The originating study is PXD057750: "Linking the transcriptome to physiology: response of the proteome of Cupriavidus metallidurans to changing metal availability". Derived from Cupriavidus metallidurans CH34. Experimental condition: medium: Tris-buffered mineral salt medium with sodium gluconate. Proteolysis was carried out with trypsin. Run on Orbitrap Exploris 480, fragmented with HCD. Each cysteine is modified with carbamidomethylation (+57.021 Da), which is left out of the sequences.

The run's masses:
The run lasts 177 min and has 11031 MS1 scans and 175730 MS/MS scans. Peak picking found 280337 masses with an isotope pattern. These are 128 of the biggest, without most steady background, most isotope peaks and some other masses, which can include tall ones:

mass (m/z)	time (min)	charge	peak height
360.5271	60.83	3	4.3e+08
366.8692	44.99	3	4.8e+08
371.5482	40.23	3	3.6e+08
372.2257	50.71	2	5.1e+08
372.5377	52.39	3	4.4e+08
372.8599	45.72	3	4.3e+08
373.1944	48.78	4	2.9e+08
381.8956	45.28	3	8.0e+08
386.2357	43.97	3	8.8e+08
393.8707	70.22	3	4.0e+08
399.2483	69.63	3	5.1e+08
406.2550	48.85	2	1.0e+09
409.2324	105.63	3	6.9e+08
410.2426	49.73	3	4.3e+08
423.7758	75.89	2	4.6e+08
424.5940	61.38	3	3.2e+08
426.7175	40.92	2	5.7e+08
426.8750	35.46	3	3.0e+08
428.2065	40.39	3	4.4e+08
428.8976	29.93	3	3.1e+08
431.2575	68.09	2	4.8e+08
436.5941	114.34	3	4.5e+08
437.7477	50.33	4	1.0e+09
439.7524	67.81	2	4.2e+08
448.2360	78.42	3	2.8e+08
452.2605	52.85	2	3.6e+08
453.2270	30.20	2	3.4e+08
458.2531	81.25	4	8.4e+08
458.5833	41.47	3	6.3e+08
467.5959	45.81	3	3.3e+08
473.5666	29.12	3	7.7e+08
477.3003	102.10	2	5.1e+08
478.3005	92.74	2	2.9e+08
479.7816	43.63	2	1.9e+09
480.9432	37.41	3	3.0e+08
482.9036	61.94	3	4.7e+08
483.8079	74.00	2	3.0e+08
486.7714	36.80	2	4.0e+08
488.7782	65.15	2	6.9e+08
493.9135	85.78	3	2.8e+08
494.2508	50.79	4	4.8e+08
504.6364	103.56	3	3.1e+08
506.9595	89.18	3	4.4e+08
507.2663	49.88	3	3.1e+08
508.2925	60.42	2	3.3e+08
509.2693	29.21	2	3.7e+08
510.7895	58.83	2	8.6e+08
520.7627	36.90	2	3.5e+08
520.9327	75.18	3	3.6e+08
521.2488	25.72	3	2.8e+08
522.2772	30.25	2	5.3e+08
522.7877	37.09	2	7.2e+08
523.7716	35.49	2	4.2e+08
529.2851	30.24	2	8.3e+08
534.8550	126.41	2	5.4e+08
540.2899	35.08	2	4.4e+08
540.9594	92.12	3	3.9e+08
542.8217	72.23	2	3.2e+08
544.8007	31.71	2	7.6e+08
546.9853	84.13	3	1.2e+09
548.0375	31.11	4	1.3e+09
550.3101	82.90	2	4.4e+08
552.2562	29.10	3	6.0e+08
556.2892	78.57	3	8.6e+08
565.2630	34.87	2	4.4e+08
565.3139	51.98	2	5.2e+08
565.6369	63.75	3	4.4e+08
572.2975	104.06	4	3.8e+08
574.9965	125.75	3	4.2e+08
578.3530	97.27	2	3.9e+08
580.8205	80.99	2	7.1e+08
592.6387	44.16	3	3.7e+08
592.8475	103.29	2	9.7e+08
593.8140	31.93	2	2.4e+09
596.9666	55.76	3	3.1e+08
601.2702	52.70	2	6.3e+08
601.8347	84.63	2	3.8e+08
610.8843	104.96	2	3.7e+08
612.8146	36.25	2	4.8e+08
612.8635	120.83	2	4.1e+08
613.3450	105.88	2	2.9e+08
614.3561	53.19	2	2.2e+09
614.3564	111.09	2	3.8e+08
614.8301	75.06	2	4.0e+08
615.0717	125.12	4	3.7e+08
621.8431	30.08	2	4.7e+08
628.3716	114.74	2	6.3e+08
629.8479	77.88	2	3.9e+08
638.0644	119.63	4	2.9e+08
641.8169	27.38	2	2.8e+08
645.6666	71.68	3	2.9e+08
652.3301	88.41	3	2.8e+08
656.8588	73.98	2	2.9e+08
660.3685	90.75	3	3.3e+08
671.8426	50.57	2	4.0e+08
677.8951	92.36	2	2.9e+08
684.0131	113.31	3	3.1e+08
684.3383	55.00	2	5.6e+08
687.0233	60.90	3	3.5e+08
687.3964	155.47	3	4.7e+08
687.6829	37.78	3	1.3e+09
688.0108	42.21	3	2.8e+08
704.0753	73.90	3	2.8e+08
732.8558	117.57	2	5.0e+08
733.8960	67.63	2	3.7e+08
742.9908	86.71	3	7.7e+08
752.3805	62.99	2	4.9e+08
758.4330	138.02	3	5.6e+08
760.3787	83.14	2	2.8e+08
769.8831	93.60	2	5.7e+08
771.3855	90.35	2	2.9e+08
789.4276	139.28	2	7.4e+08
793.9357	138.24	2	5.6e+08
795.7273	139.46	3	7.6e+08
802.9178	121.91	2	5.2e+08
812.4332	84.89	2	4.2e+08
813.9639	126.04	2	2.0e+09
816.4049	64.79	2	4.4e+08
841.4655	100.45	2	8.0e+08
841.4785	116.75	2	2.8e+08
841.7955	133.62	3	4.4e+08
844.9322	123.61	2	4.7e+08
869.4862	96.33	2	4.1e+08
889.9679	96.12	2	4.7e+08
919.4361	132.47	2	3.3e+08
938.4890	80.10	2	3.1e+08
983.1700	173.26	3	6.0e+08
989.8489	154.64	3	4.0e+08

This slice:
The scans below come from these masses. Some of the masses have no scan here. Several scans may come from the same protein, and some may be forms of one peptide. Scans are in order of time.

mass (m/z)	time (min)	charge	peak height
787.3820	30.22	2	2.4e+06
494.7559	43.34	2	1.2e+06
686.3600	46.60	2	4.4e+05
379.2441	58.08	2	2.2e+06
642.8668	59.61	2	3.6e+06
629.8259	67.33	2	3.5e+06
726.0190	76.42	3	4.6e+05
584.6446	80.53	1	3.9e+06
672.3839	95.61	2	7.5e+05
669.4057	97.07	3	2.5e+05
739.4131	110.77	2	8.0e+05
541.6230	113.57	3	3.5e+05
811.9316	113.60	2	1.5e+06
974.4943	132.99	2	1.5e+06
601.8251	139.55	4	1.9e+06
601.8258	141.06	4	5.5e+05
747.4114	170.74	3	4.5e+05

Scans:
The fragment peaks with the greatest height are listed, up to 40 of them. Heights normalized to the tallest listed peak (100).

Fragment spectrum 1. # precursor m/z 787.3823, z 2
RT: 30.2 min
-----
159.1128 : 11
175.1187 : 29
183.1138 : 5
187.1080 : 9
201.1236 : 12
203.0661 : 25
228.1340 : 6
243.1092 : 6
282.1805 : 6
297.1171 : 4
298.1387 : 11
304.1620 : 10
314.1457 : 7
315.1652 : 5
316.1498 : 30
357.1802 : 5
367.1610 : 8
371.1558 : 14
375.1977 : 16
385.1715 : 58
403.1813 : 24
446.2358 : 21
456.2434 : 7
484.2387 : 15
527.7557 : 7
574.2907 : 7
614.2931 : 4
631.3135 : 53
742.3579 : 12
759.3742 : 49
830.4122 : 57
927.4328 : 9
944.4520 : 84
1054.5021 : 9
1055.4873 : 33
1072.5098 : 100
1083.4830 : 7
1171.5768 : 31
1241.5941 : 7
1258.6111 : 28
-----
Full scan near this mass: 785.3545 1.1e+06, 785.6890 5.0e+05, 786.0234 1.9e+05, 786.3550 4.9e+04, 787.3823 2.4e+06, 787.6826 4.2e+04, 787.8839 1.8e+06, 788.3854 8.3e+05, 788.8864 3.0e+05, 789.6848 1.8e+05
Peak labels:
y10: 1072.5098
y9: 944.4520
b4-H2O: 385.1715
y8: 830.4122
y6: 631.3135
y7: 759.3742
y10-NH3: 1055.4873
y11: 1171.5768
b3: 316.1498
y1: 175.1187
y12: 1258.6111
b2: 203.0661
b4: 403.1813
y4: 446.2358
y3: 375.1977
b5-H2O: 484.2387
internal-LS: 201.1236
internal-SV-CO: 159.1128
b3-H2O: 298.1387
y2: 304.1620
y9-NH3: 927.4328
y10-H2O: 1054.5021
internal-SV: 187.1080
y5: 574.2907
y12-NH3: 1241.5941
internal-QNA: 314.1457
y10-H2O++: 527.7557
internal-VQ: 228.1340
internal-QN: 243.1092
internal-LS-H2O: 183.1138
internal-SVQ: 315.1652
y6-NH3: 614.2931
Potential peptides:
- SDLSVQNAQGQAAER (very high)

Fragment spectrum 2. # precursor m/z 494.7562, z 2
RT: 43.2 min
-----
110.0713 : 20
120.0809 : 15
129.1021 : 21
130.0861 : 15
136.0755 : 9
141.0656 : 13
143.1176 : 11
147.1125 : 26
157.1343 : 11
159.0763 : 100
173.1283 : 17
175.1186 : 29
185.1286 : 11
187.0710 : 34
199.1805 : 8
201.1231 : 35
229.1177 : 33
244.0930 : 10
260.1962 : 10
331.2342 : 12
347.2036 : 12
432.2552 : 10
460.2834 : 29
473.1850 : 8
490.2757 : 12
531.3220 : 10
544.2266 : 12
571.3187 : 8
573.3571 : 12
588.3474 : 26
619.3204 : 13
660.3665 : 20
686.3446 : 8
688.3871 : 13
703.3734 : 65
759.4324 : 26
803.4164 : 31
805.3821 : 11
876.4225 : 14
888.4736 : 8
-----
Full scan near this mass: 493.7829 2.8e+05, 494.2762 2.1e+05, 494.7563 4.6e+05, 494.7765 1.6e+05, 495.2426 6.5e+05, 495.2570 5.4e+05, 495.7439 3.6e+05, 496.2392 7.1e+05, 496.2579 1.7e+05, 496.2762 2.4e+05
Peak labels:
y6: 703.3734
y4: 460.2834
y1: 175.1186
y5: 588.3474
y3: 347.2036
y5-NH3: 571.3187
y6-NH3: 686.3446
Potential peptides:
- DGIDQLTAR (very high)

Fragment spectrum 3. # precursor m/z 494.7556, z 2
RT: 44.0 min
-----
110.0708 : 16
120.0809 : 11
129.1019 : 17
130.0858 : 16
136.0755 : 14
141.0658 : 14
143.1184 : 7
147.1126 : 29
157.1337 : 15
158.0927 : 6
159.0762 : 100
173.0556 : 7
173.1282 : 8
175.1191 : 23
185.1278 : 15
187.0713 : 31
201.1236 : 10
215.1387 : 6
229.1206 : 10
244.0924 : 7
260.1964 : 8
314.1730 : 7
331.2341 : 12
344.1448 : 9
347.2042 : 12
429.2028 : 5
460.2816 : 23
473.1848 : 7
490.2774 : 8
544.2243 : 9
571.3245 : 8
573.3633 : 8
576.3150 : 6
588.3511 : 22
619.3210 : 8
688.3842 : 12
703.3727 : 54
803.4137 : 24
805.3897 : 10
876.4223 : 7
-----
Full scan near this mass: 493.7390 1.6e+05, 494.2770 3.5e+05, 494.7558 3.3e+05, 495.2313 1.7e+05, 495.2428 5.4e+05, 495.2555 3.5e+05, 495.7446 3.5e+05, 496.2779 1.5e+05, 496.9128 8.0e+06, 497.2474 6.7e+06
Same precursor as scan 2. Recurring here: that scan's y1, y3, y5 and y6.
Peak labels:
y6: 703.3727
y1: 175.1191
y5: 588.3511
y3: 347.2042
y5-NH3: 571.3245
b2: 173.0556
y1-NH3: 158.0927
Potential peptides:
- DGIDQLTAR (very high)

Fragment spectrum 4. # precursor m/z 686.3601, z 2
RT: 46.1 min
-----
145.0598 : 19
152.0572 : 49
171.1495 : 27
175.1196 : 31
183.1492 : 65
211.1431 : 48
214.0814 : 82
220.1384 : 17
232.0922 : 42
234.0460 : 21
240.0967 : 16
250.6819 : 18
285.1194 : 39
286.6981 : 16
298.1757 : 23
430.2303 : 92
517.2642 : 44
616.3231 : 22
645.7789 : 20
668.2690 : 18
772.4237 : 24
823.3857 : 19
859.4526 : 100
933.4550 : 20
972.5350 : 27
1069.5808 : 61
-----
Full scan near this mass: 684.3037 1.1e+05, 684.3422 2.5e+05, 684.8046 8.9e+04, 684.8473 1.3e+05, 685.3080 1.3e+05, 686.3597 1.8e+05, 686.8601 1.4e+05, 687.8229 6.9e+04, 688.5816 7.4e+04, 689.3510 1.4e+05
Peak labels:
y9: 859.4526
y4: 430.2303
b3-H2O: 214.0814
internal-PI-CO: 183.1492
y11: 1069.5808
internal-PI: 211.1431
y5: 517.2642
b3: 232.0922
b4-H2O: 285.1194
y10: 972.5350
y8: 772.4237
internal-PIS: 298.1757
y6: 616.3231
b2: 145.0598
Potential peptides:
- SGSAPISGVVSPGEK (very high)

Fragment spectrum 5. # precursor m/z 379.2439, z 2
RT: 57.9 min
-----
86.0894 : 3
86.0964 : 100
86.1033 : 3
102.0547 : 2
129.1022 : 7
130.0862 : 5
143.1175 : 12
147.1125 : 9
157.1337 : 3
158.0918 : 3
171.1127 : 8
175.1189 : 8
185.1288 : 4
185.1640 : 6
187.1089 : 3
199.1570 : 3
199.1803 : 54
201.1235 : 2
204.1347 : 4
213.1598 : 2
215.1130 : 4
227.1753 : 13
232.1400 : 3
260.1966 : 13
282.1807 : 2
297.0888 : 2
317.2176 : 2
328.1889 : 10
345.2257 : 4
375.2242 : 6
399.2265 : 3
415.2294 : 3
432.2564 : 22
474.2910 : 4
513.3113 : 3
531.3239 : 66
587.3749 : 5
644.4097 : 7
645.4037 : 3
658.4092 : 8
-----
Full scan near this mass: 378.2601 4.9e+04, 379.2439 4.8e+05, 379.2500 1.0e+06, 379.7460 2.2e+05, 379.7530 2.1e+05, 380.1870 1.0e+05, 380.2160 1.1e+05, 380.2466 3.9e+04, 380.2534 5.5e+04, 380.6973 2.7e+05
Peak labels:
immonium L/I: 86.0964
y2: 260.1966
a2: 143.1175
internal-LVD: 328.1889
y1: 147.1125
y6: 658.4092
b2: 171.1127
y1-H2O: 129.1022
internal-LV-CO: 185.1640
y3: 375.2242
y5: 587.3749
y1-NH3: 130.0862
internal-AL: 185.1288
y4: 474.2910
internal-AL-CO: 157.1337
internal-LV: 213.1598
Potential peptides:
- VALVDLK (very high)

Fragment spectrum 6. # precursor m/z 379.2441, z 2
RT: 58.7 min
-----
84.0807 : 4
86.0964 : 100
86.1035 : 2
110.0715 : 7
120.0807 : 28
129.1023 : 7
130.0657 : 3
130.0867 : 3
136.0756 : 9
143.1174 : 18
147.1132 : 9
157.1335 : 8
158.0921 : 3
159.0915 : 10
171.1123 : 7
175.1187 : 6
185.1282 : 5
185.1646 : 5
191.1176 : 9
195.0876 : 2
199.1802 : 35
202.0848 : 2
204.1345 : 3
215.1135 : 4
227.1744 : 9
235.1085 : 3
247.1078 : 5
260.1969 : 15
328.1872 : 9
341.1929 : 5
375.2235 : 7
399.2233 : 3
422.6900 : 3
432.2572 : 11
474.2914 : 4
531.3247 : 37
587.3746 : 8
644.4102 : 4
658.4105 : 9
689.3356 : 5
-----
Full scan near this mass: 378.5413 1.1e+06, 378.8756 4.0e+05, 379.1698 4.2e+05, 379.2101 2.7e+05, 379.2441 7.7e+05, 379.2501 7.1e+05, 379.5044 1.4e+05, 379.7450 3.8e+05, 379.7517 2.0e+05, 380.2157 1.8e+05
The same precursor as scan 5. The peaks in common include that scan's b2, y1, y2, y3, y4, y5 and y6.
Peak labels:
immonium L/I: 86.0964
a2: 143.1174
y2: 260.1969
internal-LVD: 328.1872
y6: 658.4105
y1: 147.1132
y5: 587.3746
internal-AL-CO: 157.1335
y1-H2O: 129.1023
y3: 375.2235
b2: 171.1123
internal-AL: 185.1282
y4: 474.2914
immonium K-NH3: 84.0807
internal-ALVD: 399.2233
y1-NH3: 130.0867
Potential peptides:
- VALVDLK (very high)

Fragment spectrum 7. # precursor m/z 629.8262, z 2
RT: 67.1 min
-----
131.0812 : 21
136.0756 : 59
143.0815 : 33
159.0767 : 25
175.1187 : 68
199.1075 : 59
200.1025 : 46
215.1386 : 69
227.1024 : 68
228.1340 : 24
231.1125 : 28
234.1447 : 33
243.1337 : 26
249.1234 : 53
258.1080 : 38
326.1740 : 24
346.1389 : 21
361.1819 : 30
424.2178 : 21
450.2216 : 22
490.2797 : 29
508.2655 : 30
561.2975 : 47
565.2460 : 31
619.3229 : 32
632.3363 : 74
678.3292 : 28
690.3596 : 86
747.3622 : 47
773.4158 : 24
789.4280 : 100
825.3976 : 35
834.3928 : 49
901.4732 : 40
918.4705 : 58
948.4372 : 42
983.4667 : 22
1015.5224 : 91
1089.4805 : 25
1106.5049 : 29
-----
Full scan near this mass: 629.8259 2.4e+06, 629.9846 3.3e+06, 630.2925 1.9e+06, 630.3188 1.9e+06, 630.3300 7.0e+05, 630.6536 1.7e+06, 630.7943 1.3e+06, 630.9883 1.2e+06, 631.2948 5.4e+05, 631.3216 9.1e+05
Peak labels:
y7: 789.4280
y9: 1015.5224
y6: 690.3596
y1: 175.1187
y8: 918.4705
b2: 143.0815
y5: 619.3229
y9++: 508.2655
y4: 490.2797
Potential peptides:
- AATPEVAEAMIR (very high)
Probably mixed in: EIAQVGAISANSDASIGER [z=3] - b2 243.1337, y3 361.1819, y5 561.2975, y6 632.3363, y7 747.3622, y8 834.3928, y9 948.4372, y11 1106.5049

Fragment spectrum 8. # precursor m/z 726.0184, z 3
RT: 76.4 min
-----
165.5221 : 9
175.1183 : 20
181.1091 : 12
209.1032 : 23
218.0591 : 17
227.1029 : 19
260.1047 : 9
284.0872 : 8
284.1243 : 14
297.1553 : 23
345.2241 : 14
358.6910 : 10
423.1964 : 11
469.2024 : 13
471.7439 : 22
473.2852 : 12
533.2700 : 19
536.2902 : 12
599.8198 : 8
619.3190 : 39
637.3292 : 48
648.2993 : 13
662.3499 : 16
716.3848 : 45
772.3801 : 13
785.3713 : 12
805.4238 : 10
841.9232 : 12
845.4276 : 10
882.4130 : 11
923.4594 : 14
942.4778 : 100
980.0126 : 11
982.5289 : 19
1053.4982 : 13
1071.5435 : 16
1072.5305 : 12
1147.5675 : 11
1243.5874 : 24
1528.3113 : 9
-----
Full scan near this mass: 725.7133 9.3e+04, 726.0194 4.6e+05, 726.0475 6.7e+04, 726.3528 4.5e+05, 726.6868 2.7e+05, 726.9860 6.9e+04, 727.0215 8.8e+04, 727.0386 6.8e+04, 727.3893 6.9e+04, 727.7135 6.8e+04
Peak labels:
y8: 942.4778
b6: 637.3292
y6: 716.3848
b6-H2O: 619.3190
y11: 1243.5874
internal-PAQ: 297.1553
b2: 209.1032
y8++: 471.7439
y1: 175.1183
internal-EP: 227.1029
y3: 345.2241
internal-PEG: 284.1243
internal-PAQGD: 469.2024
y9-H2O: 1053.4982
b5: 536.2902
y4: 473.2852
a2: 181.1091
b4: 423.1964
y7: 845.4276
y6++: 358.6910
b8: 805.4238
Potential peptides:
- HAVDLTPAQGDEPEGWQGLR (very high)

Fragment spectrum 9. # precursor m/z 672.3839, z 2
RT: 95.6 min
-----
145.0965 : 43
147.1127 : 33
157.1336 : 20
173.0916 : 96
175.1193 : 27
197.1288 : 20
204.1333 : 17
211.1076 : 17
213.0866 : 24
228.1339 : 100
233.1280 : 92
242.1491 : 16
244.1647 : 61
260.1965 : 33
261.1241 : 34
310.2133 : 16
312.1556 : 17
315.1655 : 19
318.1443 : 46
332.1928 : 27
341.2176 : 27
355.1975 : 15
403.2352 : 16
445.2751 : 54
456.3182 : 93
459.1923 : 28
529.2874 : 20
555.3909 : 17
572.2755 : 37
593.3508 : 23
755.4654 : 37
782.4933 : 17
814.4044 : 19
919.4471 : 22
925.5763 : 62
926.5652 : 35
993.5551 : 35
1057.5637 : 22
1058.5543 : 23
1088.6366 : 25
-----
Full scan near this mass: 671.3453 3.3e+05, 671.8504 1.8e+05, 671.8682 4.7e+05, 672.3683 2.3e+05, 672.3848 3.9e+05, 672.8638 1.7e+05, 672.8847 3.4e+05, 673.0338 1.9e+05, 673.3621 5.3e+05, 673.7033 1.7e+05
Peak labels:
a3: 228.1339
y4: 456.3182
y9: 925.5763
internal-PYG: 318.1443
y7: 755.4654
y2: 260.1965
y1: 147.1127
y10: 1088.6366
y11++: 593.3508
y5: 555.3909
internal-PVI: 310.2133
internal-GLA: 242.1491
Potential peptides:
- GTPYGLAEVPVIK (very high)

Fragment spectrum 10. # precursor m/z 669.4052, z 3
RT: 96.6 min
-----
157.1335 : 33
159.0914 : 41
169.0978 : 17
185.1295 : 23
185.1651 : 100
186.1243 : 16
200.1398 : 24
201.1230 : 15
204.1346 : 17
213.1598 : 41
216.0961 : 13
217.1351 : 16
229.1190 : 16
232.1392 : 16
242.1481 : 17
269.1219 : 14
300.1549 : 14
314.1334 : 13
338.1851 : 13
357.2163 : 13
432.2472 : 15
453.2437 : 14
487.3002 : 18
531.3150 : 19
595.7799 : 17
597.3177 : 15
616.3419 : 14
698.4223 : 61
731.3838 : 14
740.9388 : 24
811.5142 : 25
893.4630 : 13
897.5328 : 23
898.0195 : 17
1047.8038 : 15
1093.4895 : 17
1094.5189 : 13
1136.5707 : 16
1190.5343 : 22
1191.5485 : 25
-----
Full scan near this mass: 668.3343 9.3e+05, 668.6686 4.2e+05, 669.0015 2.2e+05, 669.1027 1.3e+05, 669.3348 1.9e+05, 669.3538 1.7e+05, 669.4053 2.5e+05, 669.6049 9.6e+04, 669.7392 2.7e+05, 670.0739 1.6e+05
Peak labels: no ion series assigned
Potential peptides: unassigned

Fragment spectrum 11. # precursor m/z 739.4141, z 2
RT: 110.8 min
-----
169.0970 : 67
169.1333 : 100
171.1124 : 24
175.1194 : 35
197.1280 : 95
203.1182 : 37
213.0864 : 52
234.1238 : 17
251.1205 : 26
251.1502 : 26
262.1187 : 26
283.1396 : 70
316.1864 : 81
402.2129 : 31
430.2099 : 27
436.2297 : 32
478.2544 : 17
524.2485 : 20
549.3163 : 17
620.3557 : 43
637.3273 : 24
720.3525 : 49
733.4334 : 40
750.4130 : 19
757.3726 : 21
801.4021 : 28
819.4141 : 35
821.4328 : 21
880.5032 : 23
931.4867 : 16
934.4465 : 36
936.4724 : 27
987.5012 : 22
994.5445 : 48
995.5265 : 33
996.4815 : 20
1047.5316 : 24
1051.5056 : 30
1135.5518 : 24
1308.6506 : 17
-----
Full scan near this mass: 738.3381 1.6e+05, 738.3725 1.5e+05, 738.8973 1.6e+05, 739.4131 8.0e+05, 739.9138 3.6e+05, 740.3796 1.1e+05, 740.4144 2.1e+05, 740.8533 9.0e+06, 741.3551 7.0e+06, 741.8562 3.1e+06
Peak labels:
y3: 316.1864
internal-NPA: 283.1396
b9: 994.5445
b6: 620.3557
b7: 733.4334
b4: 436.2297
internal-FNPA: 430.2099
b2: 251.1502
b8: 880.5032
b5: 549.3163
Potential peptides:
- LHNALALFNPAPVT (very high)

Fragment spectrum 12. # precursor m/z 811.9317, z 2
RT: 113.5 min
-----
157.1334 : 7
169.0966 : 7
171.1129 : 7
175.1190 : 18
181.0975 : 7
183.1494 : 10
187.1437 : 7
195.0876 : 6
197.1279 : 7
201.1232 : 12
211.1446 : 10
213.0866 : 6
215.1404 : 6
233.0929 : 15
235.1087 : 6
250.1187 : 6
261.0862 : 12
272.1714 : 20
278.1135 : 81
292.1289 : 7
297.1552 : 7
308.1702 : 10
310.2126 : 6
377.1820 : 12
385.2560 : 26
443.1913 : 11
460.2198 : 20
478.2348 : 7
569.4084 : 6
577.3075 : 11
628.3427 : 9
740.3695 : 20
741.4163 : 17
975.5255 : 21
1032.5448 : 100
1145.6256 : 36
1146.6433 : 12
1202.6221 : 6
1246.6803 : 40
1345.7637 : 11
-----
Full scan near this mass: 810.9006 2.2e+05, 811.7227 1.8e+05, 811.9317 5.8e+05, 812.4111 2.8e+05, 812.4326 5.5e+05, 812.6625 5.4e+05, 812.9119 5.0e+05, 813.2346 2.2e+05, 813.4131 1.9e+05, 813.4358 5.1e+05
Peak labels:
y9: 1032.5448
b2: 278.1135
y11: 1246.6803
y10: 1145.6256
y3: 385.2560
y8: 975.5255
b4-H2O: 460.2198
y2: 272.1714
y1: 175.1190
b2-NH3: 261.0862
internal-VT: 201.1232
b3: 377.1820
internal-LP: 211.1446
internal-LP-CO: 183.1494
y5: 628.3427
internal-TI-H2O: 197.1279
internal-GYA: 292.1289
internal-TI-CO: 187.1437
internal-IG: 171.1129
b4: 478.2348
internal-YA: 235.1087
a2: 250.1187
internal-TI: 215.1404
Potential peptides:
- YNVTIGYALQDLPR (very high)

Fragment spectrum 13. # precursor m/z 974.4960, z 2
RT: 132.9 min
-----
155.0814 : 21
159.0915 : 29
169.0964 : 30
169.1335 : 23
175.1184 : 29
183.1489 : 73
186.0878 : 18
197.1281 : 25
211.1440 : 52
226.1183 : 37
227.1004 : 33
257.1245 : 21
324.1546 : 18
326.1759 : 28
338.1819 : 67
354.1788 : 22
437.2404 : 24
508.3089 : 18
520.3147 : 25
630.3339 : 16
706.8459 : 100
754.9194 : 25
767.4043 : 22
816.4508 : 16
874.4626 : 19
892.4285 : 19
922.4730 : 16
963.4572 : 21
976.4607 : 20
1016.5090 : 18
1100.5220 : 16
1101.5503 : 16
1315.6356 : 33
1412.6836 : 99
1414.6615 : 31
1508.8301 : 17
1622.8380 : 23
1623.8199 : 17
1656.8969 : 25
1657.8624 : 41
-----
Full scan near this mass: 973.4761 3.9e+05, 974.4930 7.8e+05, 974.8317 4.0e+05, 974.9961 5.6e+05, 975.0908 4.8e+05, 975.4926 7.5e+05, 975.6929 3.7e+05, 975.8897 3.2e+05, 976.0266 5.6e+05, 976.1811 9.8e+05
Peak labels:
y12++: 706.8459
y12: 1412.6836
y11: 1315.6356
y1: 175.1184
b3: 326.1759
b2: 197.1281
internal-PEPL: 437.2404
a2: 169.1335
y14: 1622.8380
y8: 976.4607
internal-PEP: 324.1546
Potential peptides:
- VPEPLPPLEGYTFEGFR (high)

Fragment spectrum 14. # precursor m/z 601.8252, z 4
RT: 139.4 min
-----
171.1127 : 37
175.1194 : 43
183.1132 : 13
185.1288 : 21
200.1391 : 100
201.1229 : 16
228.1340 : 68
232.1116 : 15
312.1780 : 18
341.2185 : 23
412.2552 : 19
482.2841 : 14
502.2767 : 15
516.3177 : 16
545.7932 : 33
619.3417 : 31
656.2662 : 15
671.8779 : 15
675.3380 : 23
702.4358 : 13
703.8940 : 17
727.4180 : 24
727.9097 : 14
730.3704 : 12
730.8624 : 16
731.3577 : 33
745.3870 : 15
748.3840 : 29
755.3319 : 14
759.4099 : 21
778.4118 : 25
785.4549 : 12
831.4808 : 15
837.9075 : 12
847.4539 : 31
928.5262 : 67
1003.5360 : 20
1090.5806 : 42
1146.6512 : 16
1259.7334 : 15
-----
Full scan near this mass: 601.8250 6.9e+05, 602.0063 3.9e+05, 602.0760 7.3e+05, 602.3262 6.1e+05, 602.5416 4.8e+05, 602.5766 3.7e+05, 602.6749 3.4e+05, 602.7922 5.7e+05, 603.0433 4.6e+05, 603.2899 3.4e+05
Peak labels:
a2: 200.1391
b2: 228.1340
y1: 175.1194
y10: 1090.5806
internal-AV: 171.1127
y10++: 545.7932
y6-NH3: 731.3577
y7: 847.4539
y5: 619.3417
y6: 748.3840
b3: 341.2185
y12++: 675.3380
internal-LA: 185.1288
y9: 1003.5360
b4: 412.2552
y2: 312.1780
y13-NH3++: 730.8624
internal-TV: 201.1229
y9++: 502.2767
y4: 482.2841
internal-TV-H2O: 183.1132
y6-H2O: 730.3704
Potential peptides:
- NILAITTTVQCVSGVVEHAVHR (very high)

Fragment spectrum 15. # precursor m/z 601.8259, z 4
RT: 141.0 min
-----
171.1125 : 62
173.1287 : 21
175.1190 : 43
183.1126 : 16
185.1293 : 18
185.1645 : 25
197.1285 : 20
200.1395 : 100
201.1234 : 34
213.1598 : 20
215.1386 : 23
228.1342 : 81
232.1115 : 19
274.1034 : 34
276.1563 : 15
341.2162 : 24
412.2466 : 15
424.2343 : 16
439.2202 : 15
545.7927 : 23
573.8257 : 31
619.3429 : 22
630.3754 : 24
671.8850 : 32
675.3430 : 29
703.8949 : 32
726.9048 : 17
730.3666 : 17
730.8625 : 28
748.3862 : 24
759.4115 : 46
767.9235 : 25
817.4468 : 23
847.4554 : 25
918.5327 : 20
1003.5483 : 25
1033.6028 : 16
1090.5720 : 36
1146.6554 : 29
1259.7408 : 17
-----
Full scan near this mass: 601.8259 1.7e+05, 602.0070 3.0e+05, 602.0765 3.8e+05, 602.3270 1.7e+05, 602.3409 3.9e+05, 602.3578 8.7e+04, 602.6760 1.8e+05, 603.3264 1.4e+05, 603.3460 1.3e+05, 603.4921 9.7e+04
Same precursor as scan 14, but 2 min later. The peaks in common include scan 14's y1, y5, y6, y7, y9, y10, y10++ and y12++.
Peak labels:
a2: 200.1395
b2: 228.1342
internal-AV: 171.1125
y1: 175.1190
y10: 1090.5720
internal-TV: 201.1234
y12++: 675.3430
y13-NH3++: 730.8625
y7: 847.4554
y9: 1003.5483
y6: 748.3862
b3: 341.2162
internal-IT: 215.1386
y10++: 545.7927
y5: 619.3429
internal-TV-CO: 173.1287
internal-IT-H2O: 197.1285
internal-LA: 185.1293
y7++: 424.2343
internal-TV-H2O: 183.1126
Potential peptides:
- NILAITTTVQCVSGVVEHAVHR (high)

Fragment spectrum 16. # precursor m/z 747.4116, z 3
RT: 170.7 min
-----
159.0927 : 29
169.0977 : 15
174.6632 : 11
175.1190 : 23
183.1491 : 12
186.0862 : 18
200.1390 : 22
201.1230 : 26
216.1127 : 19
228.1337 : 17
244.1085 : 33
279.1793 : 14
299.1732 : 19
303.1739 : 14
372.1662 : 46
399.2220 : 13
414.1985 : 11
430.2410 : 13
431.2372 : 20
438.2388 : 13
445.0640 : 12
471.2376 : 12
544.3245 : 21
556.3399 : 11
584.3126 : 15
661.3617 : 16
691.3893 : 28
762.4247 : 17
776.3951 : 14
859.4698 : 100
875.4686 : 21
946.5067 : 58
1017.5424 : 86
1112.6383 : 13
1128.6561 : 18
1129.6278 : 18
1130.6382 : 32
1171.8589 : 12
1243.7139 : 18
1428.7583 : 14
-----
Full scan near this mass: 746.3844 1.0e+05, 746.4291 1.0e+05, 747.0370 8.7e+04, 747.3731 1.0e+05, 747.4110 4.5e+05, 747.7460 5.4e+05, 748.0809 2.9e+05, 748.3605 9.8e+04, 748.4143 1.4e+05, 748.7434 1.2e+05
Peak labels:
y8: 859.4698
y10: 1017.5424
y9: 946.5067
b3: 372.1662
b2: 244.1085
y11: 1130.6382
immonium W: 159.0927
y6: 691.3893
y1: 175.1190
internal-QV-CO: 200.1390
y5: 544.3245
y4: 431.2372
a2: 216.1127
internal-IGQ: 299.1732
y12: 1243.7139
internal-GQ: 186.0862
internal-QV: 228.1337
y7: 762.4247
internal-PA: 169.0977
b5: 584.3126
y3: 303.1739
y11-H2O: 1112.6383
internal-LDIG: 399.2220
y8++: 430.2410
b4: 471.2376
internal-DIGQ: 414.1985
Potential peptides:
- GWQVLDIGQLLASPAFLQAGR (very high)

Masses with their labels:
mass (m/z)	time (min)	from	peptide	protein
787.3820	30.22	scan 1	SDLSVQNAQGQAAER	garD
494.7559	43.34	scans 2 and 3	DGIDQLTAR	garD
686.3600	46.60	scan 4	SGSAPISGVVSPGEK	garD
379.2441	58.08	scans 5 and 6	VALVDLK	garD
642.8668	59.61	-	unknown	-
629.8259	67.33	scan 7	AATPEVAEAMIR	garD
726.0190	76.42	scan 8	HAVDLTPAQGDEPEGWQGLR	pilI
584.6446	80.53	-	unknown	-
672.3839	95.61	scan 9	GTPYGLAEVPVIK	garD
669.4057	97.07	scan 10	unknown	-
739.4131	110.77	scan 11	LHNALALFNPAPVT	garD
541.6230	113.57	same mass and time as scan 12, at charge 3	YNVTIGYALQDLPR	garD
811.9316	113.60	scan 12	YNVTIGYALQDLPR	garD
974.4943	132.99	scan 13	VPEPLPPLEGYTFEGFR	garD
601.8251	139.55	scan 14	NILAITTTVQCVSGVVEHAVHR	garD
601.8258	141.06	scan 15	NILAITTTVQCVSGVVEHAVHR	garD
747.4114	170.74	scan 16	GWQVLDIGQLLASPAFLQAGR	pilI

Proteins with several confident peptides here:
- Scans 1, 2, 3, 4, 5, 6, 7, 9, 11, 12, 13, 14 and 15: 10 peptides of Galactarate dehydratase (garD, Q1LE30). These scans cover residues 2-16, 60-66, 74-87, 113-129, 139-160, 334-354, 397-411, 448-460 and 517-530 of its 530 residues.
- Scans 8 and 16: 2 peptides of Type IV pilus signal transduction protein PilI (pilI, Q1LQL9). These scans cover residues 130-149 and 157-177 of its 180 residues.